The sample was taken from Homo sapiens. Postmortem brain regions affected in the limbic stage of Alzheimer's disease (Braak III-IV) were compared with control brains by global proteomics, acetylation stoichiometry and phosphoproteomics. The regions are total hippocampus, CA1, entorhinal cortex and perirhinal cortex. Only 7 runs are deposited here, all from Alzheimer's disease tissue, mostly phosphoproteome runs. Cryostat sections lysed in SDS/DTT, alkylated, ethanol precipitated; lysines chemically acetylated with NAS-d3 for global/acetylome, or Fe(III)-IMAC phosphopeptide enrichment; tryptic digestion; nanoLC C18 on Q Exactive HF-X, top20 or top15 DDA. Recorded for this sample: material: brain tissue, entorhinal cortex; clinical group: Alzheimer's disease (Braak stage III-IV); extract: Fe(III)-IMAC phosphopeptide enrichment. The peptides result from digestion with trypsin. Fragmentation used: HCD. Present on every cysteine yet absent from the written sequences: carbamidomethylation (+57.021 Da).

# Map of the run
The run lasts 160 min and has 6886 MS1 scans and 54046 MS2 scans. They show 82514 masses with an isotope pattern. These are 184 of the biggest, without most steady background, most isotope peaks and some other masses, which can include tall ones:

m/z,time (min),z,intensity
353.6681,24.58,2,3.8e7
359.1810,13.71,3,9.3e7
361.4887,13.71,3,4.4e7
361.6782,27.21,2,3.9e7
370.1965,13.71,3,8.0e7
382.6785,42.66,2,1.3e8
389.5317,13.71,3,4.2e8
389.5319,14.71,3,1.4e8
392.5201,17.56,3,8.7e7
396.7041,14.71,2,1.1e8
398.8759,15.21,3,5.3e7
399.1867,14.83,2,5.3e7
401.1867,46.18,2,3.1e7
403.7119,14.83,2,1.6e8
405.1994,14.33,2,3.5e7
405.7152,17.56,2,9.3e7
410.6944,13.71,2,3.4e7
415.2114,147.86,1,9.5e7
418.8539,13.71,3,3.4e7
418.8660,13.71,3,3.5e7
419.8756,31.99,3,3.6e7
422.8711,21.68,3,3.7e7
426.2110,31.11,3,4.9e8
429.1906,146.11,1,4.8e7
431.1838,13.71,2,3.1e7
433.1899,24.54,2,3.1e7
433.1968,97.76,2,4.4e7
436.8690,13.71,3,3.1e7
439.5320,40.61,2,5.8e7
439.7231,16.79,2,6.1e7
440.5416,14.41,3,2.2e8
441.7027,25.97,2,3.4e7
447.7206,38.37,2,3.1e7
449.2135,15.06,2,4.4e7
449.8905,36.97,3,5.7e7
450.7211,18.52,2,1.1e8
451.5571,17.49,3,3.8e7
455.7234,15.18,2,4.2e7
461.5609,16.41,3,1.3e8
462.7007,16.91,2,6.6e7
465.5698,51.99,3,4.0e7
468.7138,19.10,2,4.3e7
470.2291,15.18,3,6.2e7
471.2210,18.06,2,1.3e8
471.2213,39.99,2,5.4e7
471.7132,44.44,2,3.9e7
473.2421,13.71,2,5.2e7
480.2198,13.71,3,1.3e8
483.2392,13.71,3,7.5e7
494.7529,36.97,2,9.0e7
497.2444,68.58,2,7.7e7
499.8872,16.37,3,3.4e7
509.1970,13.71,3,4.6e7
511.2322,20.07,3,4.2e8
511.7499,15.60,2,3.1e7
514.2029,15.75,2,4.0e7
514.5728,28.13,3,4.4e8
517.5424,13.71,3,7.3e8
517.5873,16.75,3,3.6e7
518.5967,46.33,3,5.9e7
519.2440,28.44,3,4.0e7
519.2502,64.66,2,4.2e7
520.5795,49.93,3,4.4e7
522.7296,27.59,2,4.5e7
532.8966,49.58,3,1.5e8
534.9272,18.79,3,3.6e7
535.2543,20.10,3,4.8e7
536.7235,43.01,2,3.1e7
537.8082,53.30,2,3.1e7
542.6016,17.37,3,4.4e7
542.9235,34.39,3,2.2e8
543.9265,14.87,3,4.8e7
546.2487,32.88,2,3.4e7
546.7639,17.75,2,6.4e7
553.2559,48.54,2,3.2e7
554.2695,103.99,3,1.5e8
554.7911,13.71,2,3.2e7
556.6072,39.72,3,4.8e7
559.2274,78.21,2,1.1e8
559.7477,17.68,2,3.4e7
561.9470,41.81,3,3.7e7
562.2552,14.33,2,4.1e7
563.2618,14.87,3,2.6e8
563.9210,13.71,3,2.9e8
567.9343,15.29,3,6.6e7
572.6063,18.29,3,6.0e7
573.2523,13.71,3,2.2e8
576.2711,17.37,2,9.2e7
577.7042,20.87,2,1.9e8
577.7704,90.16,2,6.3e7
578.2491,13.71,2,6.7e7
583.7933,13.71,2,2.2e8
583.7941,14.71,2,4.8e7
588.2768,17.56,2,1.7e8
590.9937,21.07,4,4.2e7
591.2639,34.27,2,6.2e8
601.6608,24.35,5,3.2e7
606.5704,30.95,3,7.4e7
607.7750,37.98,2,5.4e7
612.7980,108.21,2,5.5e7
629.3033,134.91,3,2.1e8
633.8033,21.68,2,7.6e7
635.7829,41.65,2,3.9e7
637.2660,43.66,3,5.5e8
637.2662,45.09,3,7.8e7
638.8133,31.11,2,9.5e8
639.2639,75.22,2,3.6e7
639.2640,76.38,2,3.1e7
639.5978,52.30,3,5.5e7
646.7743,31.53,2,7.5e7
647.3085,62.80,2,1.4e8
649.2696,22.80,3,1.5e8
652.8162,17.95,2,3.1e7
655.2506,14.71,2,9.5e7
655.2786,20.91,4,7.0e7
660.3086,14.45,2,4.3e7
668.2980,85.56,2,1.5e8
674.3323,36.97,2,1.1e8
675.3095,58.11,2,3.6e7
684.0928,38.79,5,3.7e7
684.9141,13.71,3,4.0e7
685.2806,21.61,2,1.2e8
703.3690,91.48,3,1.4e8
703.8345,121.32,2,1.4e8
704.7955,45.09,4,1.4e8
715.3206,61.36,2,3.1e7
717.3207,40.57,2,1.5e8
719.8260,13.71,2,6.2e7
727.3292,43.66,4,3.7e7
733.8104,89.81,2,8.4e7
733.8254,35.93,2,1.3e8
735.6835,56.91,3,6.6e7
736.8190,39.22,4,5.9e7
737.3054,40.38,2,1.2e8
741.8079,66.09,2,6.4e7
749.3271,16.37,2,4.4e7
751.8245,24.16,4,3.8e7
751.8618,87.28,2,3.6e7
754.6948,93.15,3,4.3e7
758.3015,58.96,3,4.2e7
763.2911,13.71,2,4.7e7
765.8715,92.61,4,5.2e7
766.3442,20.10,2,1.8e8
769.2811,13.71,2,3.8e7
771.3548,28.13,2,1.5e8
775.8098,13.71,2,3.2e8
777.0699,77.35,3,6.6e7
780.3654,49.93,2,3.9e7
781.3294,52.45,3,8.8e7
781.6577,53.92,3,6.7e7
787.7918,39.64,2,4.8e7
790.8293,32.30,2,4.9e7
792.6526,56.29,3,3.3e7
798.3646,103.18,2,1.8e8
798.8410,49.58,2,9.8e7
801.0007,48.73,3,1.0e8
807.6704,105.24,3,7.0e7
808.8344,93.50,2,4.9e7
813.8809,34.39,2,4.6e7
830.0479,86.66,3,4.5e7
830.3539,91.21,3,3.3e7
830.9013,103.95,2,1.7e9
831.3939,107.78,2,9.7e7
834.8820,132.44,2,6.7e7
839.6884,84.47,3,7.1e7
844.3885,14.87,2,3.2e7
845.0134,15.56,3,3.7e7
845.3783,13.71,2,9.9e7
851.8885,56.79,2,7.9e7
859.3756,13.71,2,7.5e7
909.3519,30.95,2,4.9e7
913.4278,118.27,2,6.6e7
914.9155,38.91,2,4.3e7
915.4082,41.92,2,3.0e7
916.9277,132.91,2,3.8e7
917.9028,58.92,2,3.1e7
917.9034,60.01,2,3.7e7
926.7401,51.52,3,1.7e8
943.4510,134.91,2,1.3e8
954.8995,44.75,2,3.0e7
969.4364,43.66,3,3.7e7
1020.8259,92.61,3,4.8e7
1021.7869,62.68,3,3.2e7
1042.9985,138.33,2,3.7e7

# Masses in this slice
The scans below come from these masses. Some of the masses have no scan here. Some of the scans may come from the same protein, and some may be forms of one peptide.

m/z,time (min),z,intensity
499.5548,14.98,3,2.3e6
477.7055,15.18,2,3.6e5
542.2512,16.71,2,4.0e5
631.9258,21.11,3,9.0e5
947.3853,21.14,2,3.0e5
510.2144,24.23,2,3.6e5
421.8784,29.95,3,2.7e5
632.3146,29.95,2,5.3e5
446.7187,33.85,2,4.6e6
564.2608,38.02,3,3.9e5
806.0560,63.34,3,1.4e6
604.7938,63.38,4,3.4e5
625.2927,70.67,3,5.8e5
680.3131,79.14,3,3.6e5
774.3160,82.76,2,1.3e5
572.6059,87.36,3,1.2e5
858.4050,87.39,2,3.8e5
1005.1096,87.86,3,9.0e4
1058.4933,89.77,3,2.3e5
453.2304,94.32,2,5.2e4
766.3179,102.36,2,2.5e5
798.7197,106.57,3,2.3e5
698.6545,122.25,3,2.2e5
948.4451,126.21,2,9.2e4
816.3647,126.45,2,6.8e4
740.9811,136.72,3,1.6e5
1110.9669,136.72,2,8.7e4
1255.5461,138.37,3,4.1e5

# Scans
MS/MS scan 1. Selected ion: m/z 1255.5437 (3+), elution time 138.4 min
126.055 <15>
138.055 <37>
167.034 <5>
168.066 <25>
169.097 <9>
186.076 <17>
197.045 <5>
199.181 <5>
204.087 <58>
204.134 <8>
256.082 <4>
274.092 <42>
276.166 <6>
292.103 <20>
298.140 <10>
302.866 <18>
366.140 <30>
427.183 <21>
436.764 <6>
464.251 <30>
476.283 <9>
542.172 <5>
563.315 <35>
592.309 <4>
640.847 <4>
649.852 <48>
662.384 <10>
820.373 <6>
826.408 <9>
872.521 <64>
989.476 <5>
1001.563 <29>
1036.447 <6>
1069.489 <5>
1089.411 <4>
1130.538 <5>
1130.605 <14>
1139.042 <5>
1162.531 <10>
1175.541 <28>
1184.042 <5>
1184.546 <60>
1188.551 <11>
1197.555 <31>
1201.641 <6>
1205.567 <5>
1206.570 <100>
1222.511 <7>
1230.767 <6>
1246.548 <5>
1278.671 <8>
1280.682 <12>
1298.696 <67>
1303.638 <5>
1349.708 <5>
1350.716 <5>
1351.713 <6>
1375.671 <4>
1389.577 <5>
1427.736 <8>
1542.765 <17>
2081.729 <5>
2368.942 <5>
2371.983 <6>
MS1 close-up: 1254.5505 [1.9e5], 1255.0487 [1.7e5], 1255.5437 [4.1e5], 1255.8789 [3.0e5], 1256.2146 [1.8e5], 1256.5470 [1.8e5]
Matched peaks:
276.166,y2
476.283,y4
563.315,y5
662.384,y6
872.521,y8
436.764,y8++
1001.563,y9
1130.605,y10
1201.641,y11
1298.696,y12
649.852,y12++
1427.736,y13
1542.765,y14
820.373,b7
1036.447,b9
1222.511,b11
1280.682,y12-H2O
640.847,y12-H2O++
1130.538,y20-H3PO4++
1389.577,b14-H2O
2368.942,b22-H3PO4
199.181,a2
298.140,internal EPA
427.183,internal EPAE
Top hit: LISDFEDTDGEGGAYT[+79.9663]DNELDEPAEEPLVSSITR
Estimated confidence: 65%
Competing matches: LISDFEDTDGEGGAY[+79.9663]TDNELDEPAEEPLVSSITR (prob. 20%)
These differ only in where the modification sits.

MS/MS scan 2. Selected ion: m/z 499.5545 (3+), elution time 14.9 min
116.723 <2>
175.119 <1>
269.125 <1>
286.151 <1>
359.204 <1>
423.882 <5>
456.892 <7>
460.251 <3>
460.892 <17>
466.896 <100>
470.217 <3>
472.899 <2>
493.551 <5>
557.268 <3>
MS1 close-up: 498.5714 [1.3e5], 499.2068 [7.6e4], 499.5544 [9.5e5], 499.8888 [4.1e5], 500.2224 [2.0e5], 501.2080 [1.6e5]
Matched peaks:
175.119,y1
359.204,y3
460.251,y4
286.151,b2
557.268,y5-H2O
269.125,b2-NH3
470.217,b8-H3PO4++
466.896,parent-H3PO4+++
493.551,parent-H2O+++
Top hit: ERPS[+79.9663]SREDTPSR
Estimated confidence: 45%
Competing matches: ERPSS[+79.9663]REDTPSR (prob. 40%)
These differ only in where the modification sits.

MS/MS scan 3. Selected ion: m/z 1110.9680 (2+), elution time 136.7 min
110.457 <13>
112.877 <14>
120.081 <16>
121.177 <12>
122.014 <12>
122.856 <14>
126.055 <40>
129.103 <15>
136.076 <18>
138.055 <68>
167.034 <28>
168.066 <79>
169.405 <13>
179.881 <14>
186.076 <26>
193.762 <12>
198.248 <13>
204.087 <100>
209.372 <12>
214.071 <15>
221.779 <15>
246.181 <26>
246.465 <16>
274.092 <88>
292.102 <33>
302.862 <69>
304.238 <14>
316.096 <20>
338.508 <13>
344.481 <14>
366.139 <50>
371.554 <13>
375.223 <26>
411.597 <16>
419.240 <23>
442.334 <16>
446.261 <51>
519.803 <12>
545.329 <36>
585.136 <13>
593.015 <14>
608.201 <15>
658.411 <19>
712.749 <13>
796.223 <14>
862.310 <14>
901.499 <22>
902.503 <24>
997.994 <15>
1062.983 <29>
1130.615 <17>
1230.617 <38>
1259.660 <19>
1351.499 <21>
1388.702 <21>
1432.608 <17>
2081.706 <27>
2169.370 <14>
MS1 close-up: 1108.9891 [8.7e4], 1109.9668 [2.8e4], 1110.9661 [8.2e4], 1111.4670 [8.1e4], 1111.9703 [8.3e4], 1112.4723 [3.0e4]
Matched peaks:
246.181,y2
375.223,y3
446.261,y4
545.329,y5
658.411,y6
901.499,y8
129.103,y1-H2O
316.096,b3-H3PO4
608.201,b5-H3PO4
136.076,imm Y
902.503,y8 isotope
Top hit: MDS[+79.9663]YEQEEDIDQIVAEVK
Estimated confidence: 85%
Competing matches: none found

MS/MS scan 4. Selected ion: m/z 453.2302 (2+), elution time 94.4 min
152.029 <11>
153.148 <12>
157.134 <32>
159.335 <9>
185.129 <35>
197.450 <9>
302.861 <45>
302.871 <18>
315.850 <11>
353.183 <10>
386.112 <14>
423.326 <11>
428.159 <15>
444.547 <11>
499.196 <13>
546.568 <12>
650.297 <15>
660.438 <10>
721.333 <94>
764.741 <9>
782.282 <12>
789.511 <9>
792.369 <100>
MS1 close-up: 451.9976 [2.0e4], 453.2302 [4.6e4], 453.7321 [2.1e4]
Matched peaks:
650.297,y4
721.333,y5
792.369,y6
185.129,b2
499.196,b4
157.134,a2
386.112,internal AAY[+79.9663]
428.159,internal AY[+79.9663]L
Top hit: IAAY[+79.9663]LFK
Estimated confidence: 99%
Competing matches: none found

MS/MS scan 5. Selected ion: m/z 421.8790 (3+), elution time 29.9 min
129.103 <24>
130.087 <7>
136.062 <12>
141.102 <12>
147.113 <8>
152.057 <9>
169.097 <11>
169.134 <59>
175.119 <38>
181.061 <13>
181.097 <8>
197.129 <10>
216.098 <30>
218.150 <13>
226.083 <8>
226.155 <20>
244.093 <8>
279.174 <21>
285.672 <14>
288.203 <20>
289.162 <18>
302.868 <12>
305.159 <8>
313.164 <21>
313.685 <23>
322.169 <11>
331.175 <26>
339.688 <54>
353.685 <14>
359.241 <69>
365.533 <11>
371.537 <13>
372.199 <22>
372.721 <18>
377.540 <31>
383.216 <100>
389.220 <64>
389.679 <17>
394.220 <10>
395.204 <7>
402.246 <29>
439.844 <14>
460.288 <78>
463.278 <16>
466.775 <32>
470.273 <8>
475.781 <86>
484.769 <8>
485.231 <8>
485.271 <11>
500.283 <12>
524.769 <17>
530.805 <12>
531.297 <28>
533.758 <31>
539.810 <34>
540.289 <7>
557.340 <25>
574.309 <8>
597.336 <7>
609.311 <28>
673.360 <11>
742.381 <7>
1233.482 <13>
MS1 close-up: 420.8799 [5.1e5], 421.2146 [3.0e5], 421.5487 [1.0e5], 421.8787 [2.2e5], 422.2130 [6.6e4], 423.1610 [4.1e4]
Matched peaks:
175.119,y1
288.203,y2
359.241,y3
460.288,y4
557.340,y5
279.174,y5++
524.769,y9++
216.098,b2
372.199,b3
540.289,b5
313.685,y6-H3PO4++
389.679,y7-NH3++
475.781,y9-H3PO4++
539.810,y10-H3PO4++
609.311,b6-H3PO4
305.159,b6-H3PO4++
353.685,b7-H3PO4++
389.220,parent-H3PO4+++
141.102,internal PA-CO
169.097,internal PA
Top hit: SQRPAS[+79.9663]PTAIR
Estimated confidence: 99%
Competing matches: none found

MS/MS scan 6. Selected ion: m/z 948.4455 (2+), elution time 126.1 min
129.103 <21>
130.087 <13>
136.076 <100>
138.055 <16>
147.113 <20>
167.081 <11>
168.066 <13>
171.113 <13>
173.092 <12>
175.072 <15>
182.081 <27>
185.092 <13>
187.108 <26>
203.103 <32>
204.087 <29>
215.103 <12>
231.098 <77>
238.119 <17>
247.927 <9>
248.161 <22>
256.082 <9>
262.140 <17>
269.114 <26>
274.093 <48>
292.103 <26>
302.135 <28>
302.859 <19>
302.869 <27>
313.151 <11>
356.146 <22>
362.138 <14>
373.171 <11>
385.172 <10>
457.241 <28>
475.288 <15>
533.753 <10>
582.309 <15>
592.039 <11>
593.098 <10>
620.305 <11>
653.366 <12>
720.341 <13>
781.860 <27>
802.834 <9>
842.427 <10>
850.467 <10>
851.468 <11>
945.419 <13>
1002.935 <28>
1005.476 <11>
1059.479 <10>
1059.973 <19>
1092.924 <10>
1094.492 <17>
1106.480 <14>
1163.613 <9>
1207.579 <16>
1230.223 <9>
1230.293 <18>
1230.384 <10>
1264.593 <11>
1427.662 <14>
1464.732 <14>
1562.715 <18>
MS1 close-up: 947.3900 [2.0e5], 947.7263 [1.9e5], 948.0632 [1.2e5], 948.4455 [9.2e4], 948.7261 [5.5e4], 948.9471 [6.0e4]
Matched peaks:
182.081,y1
269.114,y2
356.146,y3
842.427,y7
1106.480,y9
1562.715,y14
781.860,y14++
171.113,b2
1264.593,b12
1427.662,b13
1464.732,y14-H3PO4
457.241,internal PGSSK
136.076,imm Y
Top hit: GLYPGSSKPS[+79.9663]PIYISSY
Estimated confidence: 95%
Competing matches: none found

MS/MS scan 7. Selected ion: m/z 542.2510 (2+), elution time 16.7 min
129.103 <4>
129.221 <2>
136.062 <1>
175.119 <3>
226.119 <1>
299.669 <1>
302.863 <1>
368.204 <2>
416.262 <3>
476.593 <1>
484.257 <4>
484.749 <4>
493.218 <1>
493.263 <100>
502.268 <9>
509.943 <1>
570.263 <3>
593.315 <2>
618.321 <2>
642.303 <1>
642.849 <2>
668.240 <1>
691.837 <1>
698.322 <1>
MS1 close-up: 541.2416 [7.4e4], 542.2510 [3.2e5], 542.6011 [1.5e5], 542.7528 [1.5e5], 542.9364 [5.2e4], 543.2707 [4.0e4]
Matched peaks:
175.119,y1
416.262,y3
618.321,y5
668.240,b6
368.204,b4-H3PO4
570.263,b6-H3PO4
698.322,b7-H3PO4
493.263,parent-H3PO4++
Top hit: RAAS[+79.9663]SDQLR
Estimated confidence: 95%
Competing matches: none found

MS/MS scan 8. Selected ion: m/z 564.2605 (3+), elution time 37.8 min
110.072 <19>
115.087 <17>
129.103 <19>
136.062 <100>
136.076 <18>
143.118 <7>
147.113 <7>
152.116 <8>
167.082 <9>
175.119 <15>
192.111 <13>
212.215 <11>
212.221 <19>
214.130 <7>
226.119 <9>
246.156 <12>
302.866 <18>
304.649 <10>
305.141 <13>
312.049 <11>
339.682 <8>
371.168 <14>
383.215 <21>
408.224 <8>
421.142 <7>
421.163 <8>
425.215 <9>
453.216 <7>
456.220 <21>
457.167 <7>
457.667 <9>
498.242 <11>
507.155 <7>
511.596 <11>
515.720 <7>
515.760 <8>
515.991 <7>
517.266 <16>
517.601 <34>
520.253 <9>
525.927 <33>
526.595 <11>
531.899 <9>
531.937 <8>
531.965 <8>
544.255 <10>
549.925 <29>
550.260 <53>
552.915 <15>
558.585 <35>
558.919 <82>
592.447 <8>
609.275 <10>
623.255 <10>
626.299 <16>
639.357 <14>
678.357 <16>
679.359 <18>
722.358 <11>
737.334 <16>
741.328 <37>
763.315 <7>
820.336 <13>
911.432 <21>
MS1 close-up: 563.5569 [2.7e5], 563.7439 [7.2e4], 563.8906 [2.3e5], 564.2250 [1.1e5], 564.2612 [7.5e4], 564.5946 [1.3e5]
Matched peaks:
175.119,y1
246.156,y2
383.215,y3
192.111,y3++
498.242,y4
626.299,y5
741.328,y6
371.168,y6++
911.432,y8
456.220,y8++
214.130,b2
623.255,b5
609.275,y5-NH3
304.649,y5-H2O++
305.141,y5-NH3++
110.072,imm H
Top hit: GRS[+79.9663]LERGLDQDHAR via the M+1 peak
Estimated confidence: 90%
Competing matches: none found

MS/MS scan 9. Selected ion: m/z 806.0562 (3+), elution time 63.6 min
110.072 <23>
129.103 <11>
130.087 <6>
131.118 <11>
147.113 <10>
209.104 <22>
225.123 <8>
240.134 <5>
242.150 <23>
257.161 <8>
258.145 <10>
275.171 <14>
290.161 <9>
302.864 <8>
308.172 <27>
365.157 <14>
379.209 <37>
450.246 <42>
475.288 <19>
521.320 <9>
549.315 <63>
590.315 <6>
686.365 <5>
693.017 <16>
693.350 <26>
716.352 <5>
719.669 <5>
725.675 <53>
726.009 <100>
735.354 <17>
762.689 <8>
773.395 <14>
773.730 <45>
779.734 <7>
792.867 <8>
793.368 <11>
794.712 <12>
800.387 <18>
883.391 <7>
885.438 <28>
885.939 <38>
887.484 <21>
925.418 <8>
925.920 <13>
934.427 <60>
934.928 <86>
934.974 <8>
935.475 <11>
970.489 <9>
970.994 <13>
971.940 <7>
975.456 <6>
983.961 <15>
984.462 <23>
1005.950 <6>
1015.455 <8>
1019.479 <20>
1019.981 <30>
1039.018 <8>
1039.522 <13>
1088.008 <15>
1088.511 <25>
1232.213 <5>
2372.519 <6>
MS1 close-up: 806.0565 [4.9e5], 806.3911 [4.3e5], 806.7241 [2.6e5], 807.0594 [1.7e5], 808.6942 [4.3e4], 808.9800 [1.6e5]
Matched peaks:
147.113,y1
275.171,y2
475.288,y4
590.315,y5
887.484,y8
735.354,y13++
792.867,y14++
934.427,y17++
983.961,y18++
1019.479,y19++
1088.008,y20++
725.675,y20+++
242.150,b2
379.209,b3
450.246,b4
549.315,b5
129.103,y1-H2O
130.087,y1-NH3
257.161,y2-H2O
258.145,y2-NH3
885.438,y17-H3PO4++
925.418,y17-H2O++
925.920,y17-NH3++
934.974,y18-H3PO4++
975.456,y18-NH3++
970.489,y19-H3PO4++
1039.018,y20-H3PO4++
225.123,b2-NH3
1088.511,b11-NH3
716.352,b14-H3PO4++
1005.950,b19-H2O++
521.320,a5
773.395,parent-H3PO4+++
800.387,parent-NH3+++
209.104,internal HA
308.172,internal HAV
110.072,imm H
726.009,y20+++ isotope
793.368,y14++ isotope
885.939,y17-H3PO4++ isotope
934.928,y17++ isotope
935.475,y18-H3PO4++ isotope
970.994,y19-H3PO4++ isotope
984.462,y18++ isotope
1019.981,y19++ isotope
1039.522,y20-H3PO4++ isotope
Top hit: LQHAVPADDGTTRS[+79.9663]PSIDSIQK
Estimated confidence: 80%
Competing matches: LQHAVPADDGTT[+79.9663]RSPSIDSIQK (prob. 10%); LQHAVPADDGT[+79.9663]TRSPSIDSIQK (prob. 10%)
These differ only in where the modification sits.

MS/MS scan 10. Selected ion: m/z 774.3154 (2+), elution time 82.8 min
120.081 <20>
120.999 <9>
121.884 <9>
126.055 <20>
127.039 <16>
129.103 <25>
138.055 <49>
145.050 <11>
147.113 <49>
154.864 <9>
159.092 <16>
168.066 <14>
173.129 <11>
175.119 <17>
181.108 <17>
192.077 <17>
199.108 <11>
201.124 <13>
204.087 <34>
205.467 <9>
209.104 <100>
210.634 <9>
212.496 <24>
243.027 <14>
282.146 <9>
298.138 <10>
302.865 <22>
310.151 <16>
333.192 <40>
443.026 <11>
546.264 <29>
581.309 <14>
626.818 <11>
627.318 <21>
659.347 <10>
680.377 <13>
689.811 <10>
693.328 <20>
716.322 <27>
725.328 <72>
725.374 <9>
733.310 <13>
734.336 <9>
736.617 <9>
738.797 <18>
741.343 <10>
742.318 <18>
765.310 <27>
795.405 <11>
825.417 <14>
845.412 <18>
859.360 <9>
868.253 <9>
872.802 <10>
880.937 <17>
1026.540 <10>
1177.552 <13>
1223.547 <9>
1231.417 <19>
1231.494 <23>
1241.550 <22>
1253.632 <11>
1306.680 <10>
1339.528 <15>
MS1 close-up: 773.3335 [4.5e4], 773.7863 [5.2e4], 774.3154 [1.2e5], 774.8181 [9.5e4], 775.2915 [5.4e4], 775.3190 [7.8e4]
Matched peaks:
147.113,y1
333.192,y2
581.309,y4
680.377,y5
795.405,y6
1339.528,y10
738.797,y11++
209.104,b2
310.151,b3
868.253,b7
129.103,y1-H2O
1241.550,y10-H3PO4
689.811,y11-H3PO4++
181.108,a2
725.328,parent-H3PO4++
742.318,parent-CH4SO++
765.310,parent-H2O++
120.081,imm F
159.092,imm W
Top hit: AHTM[+15.9949]T[+79.9663]DDVTFWK
Estimated confidence: 98%
Competing matches: none found

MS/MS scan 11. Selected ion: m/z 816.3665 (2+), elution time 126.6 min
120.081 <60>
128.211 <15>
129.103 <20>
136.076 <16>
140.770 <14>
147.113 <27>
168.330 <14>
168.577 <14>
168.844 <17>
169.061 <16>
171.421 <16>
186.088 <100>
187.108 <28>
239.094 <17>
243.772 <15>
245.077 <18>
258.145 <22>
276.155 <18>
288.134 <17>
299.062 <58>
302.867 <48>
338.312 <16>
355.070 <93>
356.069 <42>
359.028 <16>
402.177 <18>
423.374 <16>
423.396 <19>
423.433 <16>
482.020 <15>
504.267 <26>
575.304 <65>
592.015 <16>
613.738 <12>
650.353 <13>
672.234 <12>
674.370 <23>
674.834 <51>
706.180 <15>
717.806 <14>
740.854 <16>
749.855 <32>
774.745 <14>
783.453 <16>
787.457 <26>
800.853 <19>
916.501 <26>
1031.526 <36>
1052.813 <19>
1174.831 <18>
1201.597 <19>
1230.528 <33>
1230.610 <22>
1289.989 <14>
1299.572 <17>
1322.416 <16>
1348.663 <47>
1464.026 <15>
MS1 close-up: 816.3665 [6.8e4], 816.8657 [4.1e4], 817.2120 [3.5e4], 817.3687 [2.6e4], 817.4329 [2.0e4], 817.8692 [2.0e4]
Matched peaks:
147.113,y1
276.155,y2
504.267,y4
575.304,y5
674.370,y6
787.457,y7
916.501,y8
1031.526,y9
1299.572,y11
186.088,b2
129.103,y1-H2O
258.145,y2-H2O
1201.597,y11-H3PO4
1348.663,y12-H3PO4
674.834,y12-H3PO4++
169.061,b2-NH3
402.177,b4-H3PO4
245.077,internal DE
120.081,imm F
Top hit: GQFS[+79.9663]TDELVAEVEK
Estimated confidence: 95%
Competing matches: none found

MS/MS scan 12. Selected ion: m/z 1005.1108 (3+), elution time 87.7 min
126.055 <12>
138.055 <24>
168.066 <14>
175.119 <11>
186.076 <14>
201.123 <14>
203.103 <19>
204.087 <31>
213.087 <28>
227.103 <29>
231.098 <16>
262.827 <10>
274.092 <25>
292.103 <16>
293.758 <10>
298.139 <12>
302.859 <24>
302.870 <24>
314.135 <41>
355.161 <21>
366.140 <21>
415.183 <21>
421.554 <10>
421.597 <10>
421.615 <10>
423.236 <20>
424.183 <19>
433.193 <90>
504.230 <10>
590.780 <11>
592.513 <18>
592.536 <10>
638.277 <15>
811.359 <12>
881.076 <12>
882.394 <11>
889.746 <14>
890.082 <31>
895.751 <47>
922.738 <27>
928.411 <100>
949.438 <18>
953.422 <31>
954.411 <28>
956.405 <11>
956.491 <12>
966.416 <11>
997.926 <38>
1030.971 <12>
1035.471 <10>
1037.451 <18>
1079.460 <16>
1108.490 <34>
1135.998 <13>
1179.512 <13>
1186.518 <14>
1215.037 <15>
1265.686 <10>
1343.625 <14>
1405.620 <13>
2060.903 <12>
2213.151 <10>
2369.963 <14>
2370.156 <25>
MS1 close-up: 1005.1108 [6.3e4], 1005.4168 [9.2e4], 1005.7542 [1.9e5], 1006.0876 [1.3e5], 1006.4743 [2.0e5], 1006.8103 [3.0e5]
Matched peaks:
175.119,y1
1035.471,y10
954.411,y17++
997.926,y18++
1079.460,y19++
1135.998,y20++
1186.518,y21++
1215.037,y22++
928.411,y25+++
231.098,b2
213.087,b2-H2O
203.103,a2
Top hit: TEPEQGTLYSPEQTS[+79.9663]LHESEGSLGNSR
Estimated confidence: 65%
Competing matches: TEPEQGTLYSPEQT[+79.9663]SLHESEGSLGNSR (prob. 15%)
These differ only in where the modification sits.

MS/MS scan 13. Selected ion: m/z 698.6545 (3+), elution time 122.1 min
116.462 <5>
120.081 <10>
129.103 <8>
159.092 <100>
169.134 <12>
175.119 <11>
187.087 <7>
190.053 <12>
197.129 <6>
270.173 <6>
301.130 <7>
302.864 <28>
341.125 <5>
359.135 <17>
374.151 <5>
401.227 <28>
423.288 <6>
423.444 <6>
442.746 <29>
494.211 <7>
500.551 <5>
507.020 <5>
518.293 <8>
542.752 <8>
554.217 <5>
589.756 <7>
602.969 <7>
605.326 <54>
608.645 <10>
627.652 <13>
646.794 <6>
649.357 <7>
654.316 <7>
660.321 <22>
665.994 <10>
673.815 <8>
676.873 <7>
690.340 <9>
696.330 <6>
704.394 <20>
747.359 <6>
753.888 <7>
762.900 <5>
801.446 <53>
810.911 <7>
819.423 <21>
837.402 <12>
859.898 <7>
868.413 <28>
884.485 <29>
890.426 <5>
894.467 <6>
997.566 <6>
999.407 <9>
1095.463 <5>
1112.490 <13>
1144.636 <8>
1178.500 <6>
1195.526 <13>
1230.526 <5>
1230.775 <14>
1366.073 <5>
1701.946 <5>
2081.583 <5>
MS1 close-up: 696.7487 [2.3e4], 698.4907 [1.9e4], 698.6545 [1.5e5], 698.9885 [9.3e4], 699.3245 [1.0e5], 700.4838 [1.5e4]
Matched peaks:
175.119,y1
518.293,y4
605.326,y5
704.394,y6
801.446,y7
401.227,y7++
690.340,y11++
747.359,y12++
868.413,y14++
359.135,b3
999.407,b8
1112.490,b9
884.485,y8-H3PO4
442.746,y8-H3PO4++
997.566,y9-H3PO4
1144.636,y10-H3PO4
819.423,y14-H3PO4++
859.898,y14-NH3++
341.125,b3-H2O
1095.463,b9-NH3
1195.526,b10-H3PO4
646.794,b11-H3PO4++
696.330,b12-H3PO4++
665.994,parent-H3PO4+++
169.134,internal PV-CO
197.129,internal PV
301.130,internal WN
494.211,internal NQNH
120.081,imm F
159.092,imm W
Top hit: DGWNQNHFIT[+79.9663]PVSTLER
Estimated confidence: 99%
Competing matches: none found

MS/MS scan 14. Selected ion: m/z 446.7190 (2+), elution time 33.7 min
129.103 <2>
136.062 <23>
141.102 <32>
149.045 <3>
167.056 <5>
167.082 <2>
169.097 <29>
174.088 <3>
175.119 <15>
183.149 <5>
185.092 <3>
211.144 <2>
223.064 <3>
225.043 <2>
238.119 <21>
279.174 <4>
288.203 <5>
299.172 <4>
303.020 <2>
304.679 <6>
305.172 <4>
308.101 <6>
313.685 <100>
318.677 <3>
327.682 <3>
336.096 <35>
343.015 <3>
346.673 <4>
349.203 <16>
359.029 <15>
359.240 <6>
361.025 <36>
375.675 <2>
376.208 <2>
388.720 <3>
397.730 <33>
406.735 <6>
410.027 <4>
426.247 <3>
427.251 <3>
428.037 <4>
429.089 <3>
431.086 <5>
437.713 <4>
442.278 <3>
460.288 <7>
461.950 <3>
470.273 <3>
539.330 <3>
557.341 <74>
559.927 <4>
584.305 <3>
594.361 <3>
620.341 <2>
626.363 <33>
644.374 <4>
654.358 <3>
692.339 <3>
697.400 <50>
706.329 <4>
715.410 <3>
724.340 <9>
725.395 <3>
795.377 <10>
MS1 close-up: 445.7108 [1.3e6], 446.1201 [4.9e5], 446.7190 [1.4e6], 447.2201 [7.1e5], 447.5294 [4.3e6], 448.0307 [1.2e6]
Compared with scan 5, the neutral mass is about 371.19 Da lighter. Shared peaks include that scan's y1, y2, y3, y4, y5 and y5++. Moved by the same mass: that scan's b5 to 169.097 (b2 here).
Matched peaks:
175.119,y1
288.203,y2
359.240,y3
460.288,y4
557.341,y5
279.174,y5++
724.340,y6
795.377,y7
169.097,b2
336.096,b3
442.278,y4-H2O
539.330,y5-H2O
626.363,y6-H3PO4
706.329,y6-H2O
313.685,y6-H3PO4++
697.400,y7-H3PO4
349.203,y7-H3PO4++
238.119,b3-H3PO4
620.341,b7-H3PO4
141.102,a2
308.101,a3
397.730,parent-H3PO4++
437.713,parent-H2O++
Top hit: PAS[+79.9663]PTAIR
Estimated confidence: 99%
Competing matches: none found

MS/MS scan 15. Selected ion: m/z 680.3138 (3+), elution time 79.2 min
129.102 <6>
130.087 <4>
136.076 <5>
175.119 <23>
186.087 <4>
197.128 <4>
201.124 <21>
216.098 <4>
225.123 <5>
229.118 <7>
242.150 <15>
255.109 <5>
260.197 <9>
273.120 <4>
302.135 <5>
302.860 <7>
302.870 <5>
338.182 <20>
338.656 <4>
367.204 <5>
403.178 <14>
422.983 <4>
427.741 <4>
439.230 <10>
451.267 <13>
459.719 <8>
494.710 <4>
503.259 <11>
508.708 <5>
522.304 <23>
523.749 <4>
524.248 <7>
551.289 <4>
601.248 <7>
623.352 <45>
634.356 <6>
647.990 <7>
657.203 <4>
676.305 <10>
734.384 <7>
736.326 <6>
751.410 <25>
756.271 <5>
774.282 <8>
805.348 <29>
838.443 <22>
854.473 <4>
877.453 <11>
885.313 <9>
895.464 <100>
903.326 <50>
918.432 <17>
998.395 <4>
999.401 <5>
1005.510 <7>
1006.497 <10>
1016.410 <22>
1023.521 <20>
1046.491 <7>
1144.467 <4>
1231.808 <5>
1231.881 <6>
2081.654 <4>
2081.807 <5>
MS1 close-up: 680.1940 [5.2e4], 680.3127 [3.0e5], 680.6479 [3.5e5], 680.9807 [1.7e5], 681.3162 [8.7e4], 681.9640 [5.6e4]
Matched peaks:
175.119,y1
338.182,y2
451.267,y3
522.304,y4
623.352,y5
751.410,y6
838.443,y7
895.464,y8
1023.521,y9
774.282,b7
903.326,b8
1016.410,b9
508.708,b9++
1144.467,b10
601.248,b11++
734.384,y6-NH3
367.204,y6-H2O++
877.453,y8-H2O
439.230,y8-H2O++
1005.510,y9-H2O
1006.497,y9-NH3
503.259,y9-H2O++
657.203,b6-H2O
676.305,b7-H3PO4
756.271,b7-H2O
338.656,b7-H3PO4++
805.348,b8-H3PO4
885.313,b8-H2O
403.178,b8-H3PO4++
918.432,b9-H3PO4
998.395,b9-H2O
459.719,b9-H3PO4++
1046.491,b10-H3PO4
523.749,b10-H3PO4++
186.087,internal QG
201.124,internal VE-CO
216.098,internal SQ
229.118,internal VE
242.150,internal LQ
255.109,internal QGS-H2O
273.120,internal QGS
136.076,imm Y
999.401,b9-H2O isotope
Top hit: SPN[+0.9840]HGT[+79.9663]VELQGSQTALYR
Estimated confidence: 90%
Competing matches: none found

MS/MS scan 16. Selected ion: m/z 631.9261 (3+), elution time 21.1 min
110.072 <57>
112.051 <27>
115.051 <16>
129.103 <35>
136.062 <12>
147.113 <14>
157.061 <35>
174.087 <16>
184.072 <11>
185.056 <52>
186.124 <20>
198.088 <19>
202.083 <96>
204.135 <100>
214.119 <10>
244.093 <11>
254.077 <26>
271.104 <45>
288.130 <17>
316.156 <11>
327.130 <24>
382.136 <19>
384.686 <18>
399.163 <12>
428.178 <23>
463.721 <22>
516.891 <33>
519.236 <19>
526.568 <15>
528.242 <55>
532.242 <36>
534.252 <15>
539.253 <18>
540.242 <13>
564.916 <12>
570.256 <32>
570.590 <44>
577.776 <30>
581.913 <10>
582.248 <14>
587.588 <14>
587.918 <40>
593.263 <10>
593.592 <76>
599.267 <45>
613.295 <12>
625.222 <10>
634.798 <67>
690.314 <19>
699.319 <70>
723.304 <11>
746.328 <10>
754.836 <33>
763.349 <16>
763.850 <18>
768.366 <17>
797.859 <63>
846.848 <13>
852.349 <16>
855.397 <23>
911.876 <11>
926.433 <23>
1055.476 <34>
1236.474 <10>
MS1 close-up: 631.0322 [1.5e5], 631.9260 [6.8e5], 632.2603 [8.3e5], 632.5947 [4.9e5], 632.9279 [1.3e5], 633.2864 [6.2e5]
Matched peaks:
147.113,y1
204.135,y2
534.252,y5
316.156,y6++
768.366,y7
384.686,y7++
855.397,y8
926.433,y9
463.721,y9++
1055.476,y10
528.242,y10++
577.776,y11++
634.798,y12++
699.319,y13++
763.349,y14++
846.848,y15++
202.083,b2
129.103,y1-H2O
186.124,y2-H2O
613.295,y6-H2O
519.236,y10-H2O++
690.314,y13-H2O++
754.836,y14-NH3++
797.859,y15-H3PO4++
184.072,b2-H2O
185.056,b2-NH3
271.104,b3-H3PO4
399.163,b4-H3PO4
174.087,a2
599.267,parent-H3PO4+++
214.119,internal NV
244.093,internal EN
428.178,internal PSQD
110.072,imm H
763.850,y14++ isotope
Top hit: SNS[+79.9663]QENVEASHPSQDGK
Estimated confidence: 99%
Competing matches: none found

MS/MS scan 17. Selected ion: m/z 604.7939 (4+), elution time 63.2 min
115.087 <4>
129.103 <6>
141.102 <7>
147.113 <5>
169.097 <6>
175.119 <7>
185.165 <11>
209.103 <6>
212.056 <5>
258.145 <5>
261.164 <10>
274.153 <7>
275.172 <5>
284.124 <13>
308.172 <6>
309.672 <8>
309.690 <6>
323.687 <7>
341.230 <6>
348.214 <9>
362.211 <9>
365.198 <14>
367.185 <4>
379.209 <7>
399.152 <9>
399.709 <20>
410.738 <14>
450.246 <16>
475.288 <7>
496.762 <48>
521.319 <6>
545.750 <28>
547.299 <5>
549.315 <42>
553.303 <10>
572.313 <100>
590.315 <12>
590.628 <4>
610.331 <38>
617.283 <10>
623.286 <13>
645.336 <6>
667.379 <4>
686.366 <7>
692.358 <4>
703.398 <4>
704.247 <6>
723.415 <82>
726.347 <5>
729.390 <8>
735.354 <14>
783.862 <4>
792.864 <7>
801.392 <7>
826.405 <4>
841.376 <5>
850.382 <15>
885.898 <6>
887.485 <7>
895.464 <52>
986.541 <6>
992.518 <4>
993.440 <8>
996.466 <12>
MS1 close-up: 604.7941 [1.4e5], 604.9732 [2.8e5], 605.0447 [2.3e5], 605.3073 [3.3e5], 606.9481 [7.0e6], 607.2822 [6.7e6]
Matched peaks:
147.113,y1
275.172,y2
475.288,y4
590.315,y5
703.398,y6
887.485,y8
735.354,y13++
792.864,y14++
850.382,y15++
885.898,y16++
623.286,y17+++
379.209,b3
450.246,b4
549.315,b5
323.687,b6++
129.103,y1-H2O
258.145,y2-NH3
686.366,y6-NH3
726.347,y13-H2O++
783.862,y14-H2O++
801.392,y15-H3PO4++
841.376,y15-H2O++
521.319,a5
284.124,internal PAD
308.172,internal HAV
399.152,internal PADD
Top hit: LQHAVPADDGTTRS[+79.9663]PSIDSIQK
Estimated confidence: 75%
Competing matches: LQHAVPADDGTT[+79.9663]RSPSIDSIQK (prob. 10%); LQHAVPADDGT[+79.9663]TRSPSIDSIQK (prob. 10%)
These differ only in where the modification sits.

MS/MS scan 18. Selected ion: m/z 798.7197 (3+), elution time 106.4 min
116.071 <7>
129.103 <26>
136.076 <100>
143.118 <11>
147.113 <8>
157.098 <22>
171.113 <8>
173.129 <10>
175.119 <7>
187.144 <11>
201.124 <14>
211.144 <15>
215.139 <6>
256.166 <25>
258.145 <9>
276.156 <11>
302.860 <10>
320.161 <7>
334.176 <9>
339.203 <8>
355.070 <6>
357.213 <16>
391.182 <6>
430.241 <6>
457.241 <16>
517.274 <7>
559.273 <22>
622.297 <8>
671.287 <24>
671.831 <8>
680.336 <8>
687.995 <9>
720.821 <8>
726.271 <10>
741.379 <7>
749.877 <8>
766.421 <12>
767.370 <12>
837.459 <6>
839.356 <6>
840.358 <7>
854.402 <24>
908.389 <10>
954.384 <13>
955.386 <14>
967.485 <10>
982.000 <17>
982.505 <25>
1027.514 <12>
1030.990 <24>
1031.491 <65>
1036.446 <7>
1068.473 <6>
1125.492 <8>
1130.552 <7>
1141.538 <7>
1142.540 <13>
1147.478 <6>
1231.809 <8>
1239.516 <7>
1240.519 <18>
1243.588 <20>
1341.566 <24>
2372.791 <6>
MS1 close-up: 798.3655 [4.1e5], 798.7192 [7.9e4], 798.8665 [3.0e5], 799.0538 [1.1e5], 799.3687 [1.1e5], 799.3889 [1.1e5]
Against scan 6, the neutral mass is about 498.26 Da heavier. Recurring here: scan 6's b2. Moved by the same mass, divided by the ion's charge: scan 6's y1 to 680.336 (y6 here), y2 to 767.370 (y7 here), y3 to 854.402 (y8 here), y14++ to 1030.990 (y19++ here).
Matched peaks:
175.119,y1
430.241,y4
517.274,y5
680.336,y6
767.370,y7
854.402,y8
967.485,y9
1130.552,y10
1030.990,y19++
171.113,b2
334.176,b3
982.000,y19-H3PO4++
1036.446,b10-H2O
143.118,a2
457.241,internal PGSSK
136.076,imm Y
982.505,y19-H3PO4++ isotope
Top hit: GLYPGSSKPS[+79.9663]PIYISSYSSPAR
Estimated confidence: 55%
Competing matches: GLYPGS[+79.9663]SKPSPIYISSYSSPAR (prob. 20%); GLYPGSS[+79.9663]KPSPIYISSYSSPAR (prob. 15%)
These differ only in where the modification sits.

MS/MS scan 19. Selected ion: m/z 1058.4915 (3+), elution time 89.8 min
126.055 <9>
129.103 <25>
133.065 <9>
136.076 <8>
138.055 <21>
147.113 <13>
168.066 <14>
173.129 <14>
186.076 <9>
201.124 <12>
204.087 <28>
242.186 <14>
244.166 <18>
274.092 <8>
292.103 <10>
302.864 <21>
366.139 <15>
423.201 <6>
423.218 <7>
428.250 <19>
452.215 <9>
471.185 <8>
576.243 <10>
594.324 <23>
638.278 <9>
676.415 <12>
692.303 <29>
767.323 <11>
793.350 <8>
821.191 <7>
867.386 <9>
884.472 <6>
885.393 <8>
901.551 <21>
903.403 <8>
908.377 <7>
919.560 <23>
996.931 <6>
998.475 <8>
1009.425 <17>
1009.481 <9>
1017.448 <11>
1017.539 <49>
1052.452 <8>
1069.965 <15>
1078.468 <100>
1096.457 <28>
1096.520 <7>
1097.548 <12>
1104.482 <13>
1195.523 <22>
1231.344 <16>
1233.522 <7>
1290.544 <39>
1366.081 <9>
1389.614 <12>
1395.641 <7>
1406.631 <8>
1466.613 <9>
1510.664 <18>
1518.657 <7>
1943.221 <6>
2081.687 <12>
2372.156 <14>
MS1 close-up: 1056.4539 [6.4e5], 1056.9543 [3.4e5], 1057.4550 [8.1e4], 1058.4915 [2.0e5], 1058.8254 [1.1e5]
Matched peaks:
147.113,y1
244.166,y2
1017.448,y9
1104.482,y10
1233.522,y11
1290.544,y12
1389.614,y13
1518.657,y14
1078.468,y20++
1366.081,y25++
201.124,b2
1017.539,b9
129.103,y1-H2O
908.377,y17-H2O++
919.560,b9-H3PO4
173.129,a2
452.215,internal PPQE
576.243,internal PST[+79.9663]PI
638.278,internal PPQEGE
Top hit: SILKPST[+79.9663]PIPPQEGEEVGESSEEQDNAPK via the M+1 peak
Estimated confidence: 50%
Competing matches: SILKPS[+79.9663]TPIPPQEGEEVGESSEEQDNAPK via the M+1 peak (prob. 35%)
These differ only in where the modification sits.

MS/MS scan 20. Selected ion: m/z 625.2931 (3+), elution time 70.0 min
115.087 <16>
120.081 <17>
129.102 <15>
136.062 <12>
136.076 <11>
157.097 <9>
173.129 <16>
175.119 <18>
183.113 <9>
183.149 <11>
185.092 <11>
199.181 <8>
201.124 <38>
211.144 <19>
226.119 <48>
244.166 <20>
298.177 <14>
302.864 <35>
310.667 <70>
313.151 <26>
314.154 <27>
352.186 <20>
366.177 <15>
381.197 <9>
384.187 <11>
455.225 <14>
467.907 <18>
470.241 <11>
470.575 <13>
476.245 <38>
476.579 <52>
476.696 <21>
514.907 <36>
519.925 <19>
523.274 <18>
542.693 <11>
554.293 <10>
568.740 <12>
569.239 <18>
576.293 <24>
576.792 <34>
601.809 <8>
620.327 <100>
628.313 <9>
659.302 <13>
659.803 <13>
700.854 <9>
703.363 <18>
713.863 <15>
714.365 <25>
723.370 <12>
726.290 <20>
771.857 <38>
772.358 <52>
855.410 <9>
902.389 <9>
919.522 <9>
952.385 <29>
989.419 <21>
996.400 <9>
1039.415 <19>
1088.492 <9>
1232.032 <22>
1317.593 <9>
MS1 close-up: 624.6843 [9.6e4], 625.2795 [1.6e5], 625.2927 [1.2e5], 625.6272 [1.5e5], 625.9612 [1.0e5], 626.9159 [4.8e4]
Matched peaks:
175.119,y1
523.274,y4
620.327,y5
310.667,y5++
902.389,y7
989.419,y8
1088.492,y9
1317.593,y12
659.302,y12++
771.857,y14++
514.907,y14+++
201.124,b2
703.363,y6-H3PO4
352.186,y6-H3PO4++
183.113,b2-H2O
314.154,b3-H2O
173.129,a2
313.151,internal PQS
384.187,internal PQSA
455.225,internal PQSAA
554.293,internal PQSAAV
659.803,y12++ isotope
772.358,y14++ isotope
Top hit: LSMPQSAAVSTT[+79.9663]PPHNR
Estimated confidence: 98%
Competing matches: none found

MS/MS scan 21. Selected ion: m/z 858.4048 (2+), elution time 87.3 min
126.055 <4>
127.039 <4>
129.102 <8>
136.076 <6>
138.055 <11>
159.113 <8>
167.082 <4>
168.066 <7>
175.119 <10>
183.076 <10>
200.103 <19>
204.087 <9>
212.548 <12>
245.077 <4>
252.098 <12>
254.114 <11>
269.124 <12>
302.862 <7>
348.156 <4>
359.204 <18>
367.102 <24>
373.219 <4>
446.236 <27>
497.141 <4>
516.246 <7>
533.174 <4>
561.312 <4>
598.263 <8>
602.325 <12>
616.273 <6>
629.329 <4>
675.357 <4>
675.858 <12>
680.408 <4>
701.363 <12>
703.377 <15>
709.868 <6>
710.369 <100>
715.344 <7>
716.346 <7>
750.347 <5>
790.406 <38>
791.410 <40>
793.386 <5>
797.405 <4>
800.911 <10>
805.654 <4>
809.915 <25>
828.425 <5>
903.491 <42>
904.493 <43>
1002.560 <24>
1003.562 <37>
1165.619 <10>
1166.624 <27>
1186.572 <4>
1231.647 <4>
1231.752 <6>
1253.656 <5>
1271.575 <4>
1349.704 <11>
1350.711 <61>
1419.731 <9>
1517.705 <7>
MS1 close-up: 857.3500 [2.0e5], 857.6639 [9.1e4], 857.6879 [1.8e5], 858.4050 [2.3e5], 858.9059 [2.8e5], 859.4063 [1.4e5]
Matched peaks:
175.119,y1
359.204,y3
446.236,y4
602.325,y6
703.377,y7
790.406,y8
903.491,y9
1002.560,y10
1165.619,y11
1349.704,y13
675.357,y13++
200.103,b2
367.102,b3
709.868,y14-H3PO4++
750.347,y14-NH3++
183.076,b2-NH3
269.124,b3-H3PO4
533.174,b5-H2O
616.273,b6-H3PO4
715.344,b7-H3PO4
828.425,b8-H3PO4
348.156,internal PSY
136.076,imm Y
904.493,y9 isotope
Top hit: AQS[+79.9663]PSYVISTGVSPSR
Estimated confidence: 99%
Competing matches: none found

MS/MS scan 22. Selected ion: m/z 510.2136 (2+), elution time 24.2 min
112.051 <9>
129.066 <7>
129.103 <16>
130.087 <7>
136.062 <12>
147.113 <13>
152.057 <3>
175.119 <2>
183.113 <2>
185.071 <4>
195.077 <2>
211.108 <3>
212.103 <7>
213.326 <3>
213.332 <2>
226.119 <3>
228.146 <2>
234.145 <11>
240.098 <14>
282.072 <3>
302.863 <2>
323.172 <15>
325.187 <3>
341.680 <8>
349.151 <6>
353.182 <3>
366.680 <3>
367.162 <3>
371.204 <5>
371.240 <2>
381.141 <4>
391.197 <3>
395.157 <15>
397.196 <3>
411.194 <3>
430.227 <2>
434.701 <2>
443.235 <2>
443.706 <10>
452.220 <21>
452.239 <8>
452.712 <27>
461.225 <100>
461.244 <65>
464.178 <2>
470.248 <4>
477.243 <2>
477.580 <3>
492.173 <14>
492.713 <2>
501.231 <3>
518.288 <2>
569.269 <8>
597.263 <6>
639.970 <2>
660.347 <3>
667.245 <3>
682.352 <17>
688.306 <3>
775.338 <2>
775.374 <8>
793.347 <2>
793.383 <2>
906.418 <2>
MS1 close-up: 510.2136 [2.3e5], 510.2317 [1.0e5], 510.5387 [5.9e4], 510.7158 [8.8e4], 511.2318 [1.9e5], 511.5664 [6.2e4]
Matched peaks:
147.113,y1
234.145,y2
371.204,y3
667.245,y5
240.098,b2
353.182,b3
129.103,y1-H2O
130.087,y1-NH3
569.269,y5-H3PO4
682.352,y6-H3PO4
341.680,y6-H3PO4++
688.306,b6-H3PO4
775.338,b7-H3PO4
212.103,a2
325.187,a3
461.225,parent-H3PO4++
Top hit: [-17.0265]-QQLS[+79.9663]EHSK
Estimated confidence: 99%
Competing matches: none found

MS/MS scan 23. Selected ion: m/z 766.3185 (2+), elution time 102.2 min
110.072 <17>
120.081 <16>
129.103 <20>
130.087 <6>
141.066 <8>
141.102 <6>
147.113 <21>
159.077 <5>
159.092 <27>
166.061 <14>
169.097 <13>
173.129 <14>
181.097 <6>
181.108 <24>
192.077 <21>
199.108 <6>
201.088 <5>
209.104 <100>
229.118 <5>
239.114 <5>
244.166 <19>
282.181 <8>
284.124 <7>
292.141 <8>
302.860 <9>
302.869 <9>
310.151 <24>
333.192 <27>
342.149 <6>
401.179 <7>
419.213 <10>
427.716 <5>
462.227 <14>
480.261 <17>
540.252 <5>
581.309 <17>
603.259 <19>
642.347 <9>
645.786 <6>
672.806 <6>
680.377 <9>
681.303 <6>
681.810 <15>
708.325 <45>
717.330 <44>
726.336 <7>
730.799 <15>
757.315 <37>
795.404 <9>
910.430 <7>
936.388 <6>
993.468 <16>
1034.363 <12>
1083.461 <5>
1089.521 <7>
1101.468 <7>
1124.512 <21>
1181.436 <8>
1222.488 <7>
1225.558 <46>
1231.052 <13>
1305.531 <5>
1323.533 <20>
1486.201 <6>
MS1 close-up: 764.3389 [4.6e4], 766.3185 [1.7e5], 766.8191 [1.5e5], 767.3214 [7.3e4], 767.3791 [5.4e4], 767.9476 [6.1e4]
Against scan 10, this peptide measures about 15.99 Da lighter. The peaks in common include that scan's b2, b3, y1, y2, y4, y5 and y6. Shifted by that mass, divided by the ion's charge: scan 10's y10 to 1323.533, y11++ to 730.799.
Matched peaks:
147.113,y1
333.192,y2
480.261,y3
581.309,y4
680.377,y5
795.404,y6
910.430,y7
1222.488,y9
1323.533,y10
730.799,y11++
209.104,b2
310.151,b3
129.103,y1-H2O
130.087,y1-NH3
993.468,y8-H3PO4
1124.512,y9-H3PO4
1225.558,y10-H3PO4
1305.531,y10-H2O
681.810,y11-H3PO4++
292.141,b3-H2O
1034.363,b9-H2O
1101.468,b10-H3PO4
1181.436,b10-H2O
181.108,a2
717.330,parent-H3PO4++
757.315,parent-H2O++
239.114,internal HT
110.072,imm H
120.081,imm F
159.092,imm W
Top hit: AHTMT[+79.9663]DDVTFWK
Estimated confidence: 99%
Competing matches: none found

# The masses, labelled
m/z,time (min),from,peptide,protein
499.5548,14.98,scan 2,ERPS[+79.9663]SREDTPSR (site uncertain),TJP2
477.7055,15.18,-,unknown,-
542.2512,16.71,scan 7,RAAS[+79.9663]SDQLR,TJP2
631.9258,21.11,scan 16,SNS[+79.9663]QENVEASHPSQDGK,APBA1
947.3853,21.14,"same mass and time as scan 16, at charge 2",SNS[+79.9663]QENVEASHPSQDGK,APBA1
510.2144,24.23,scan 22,[-17.0265]-QQLS[+79.9663]EHSK,TJP2
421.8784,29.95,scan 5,SQRPAS[+79.9663]PTAIR,PKP4
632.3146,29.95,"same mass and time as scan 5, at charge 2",SQRPAS[+79.9663]PTAIR,PKP4
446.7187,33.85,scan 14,PAS[+79.9663]PTAIR,PKP4
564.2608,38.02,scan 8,GRS[+79.9663]LERGLDQDHAR via the M+1 peak,TJP2
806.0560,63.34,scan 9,LQHAVPADDGTTRS[+79.9663]PSIDSIQK (site uncertain),PKP4
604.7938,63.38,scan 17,LQHAVPADDGTTRS[+79.9663]PSIDSIQK (site uncertain),PKP4
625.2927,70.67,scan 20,LSMPQSAAVSTT[+79.9663]PPHNR,RALGAPB
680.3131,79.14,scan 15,SPN[+0.9840]HGT[+79.9663]VELQGSQTALYR,PKP4
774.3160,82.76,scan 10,AHTM[+15.9949]T[+79.9663]DDVTFWK,CLTC
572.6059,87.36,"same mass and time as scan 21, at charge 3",AQS[+79.9663]PSYVISTGVSPSR,PKP4
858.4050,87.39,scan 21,AQS[+79.9663]PSYVISTGVSPSR,PKP4
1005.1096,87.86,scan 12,TEPEQGTLYSPEQTS[+79.9663]LHESEGSLGNSR (site uncertain),PKP4
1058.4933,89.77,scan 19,SILKPST[+79.9663]PIPPQEGEEVGESSEEQDNAPK via the M+1 peak (site uncertain),TJP2
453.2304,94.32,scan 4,IAAY[+79.9663]LFK,CLTC
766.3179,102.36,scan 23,AHTMT[+79.9663]DDVTFWK,CLTC
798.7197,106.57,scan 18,GLYPGSSKPS[+79.9663]PIYISSYSSPAR (site uncertain),PKP4
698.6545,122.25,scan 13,DGWNQNHFIT[+79.9663]PVSTLER,PKP4
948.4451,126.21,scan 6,GLYPGSSKPS[+79.9663]PIYISSY,PKP4
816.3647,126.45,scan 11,GQFS[+79.9663]TDELVAEVEK,CLTC (or a close relative)
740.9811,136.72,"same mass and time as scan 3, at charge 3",MDS[+79.9663]YEQEEDIDQIVAEVK,APBA1
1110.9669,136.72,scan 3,MDS[+79.9663]YEQEEDIDQIVAEVK,APBA1
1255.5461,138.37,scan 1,LISDFEDTDGEGGAYT[+79.9663]DNELDEPAEEPLVSSITR (site uncertain),TJP2

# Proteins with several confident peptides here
- Scans 1, 2, 7, 8, 19 and 22: 6 peptides of Tight junction protein 2 (TJP2, Q9UDY2). These scans cover residues 198-211, 437-448, 918-951, 975-983, 1048-1076 and 1168-1175 of its 1190 residues.
- Scans 3 and 16: 2 peptides of Amyloid-beta A4 precursor protein-binding family A member 1 (APBA1, Q02410). These scans cover residues 261-278 and 566-582 of its 837 residues.
- Scans 4, 10, 11 and 23: 3 peptides of Clathrin heavy chain 1 (CLTC, Q00610). These scans cover residues 101-112, 838-851 and 1510-1516 of its 1675 residues. 1 of the peptides could also come from a close relative.
- Scans 5, 6, 9, 12, 13, 14, 15, 17, 18 and 21: 9 peptides of Plakophilin-4 (PKP4, Q99569). These scans cover residues 118-144, 219-234, 276-286, 427-444, 497-518, 1004-1020 and 1082-1103 of its 1192 residues.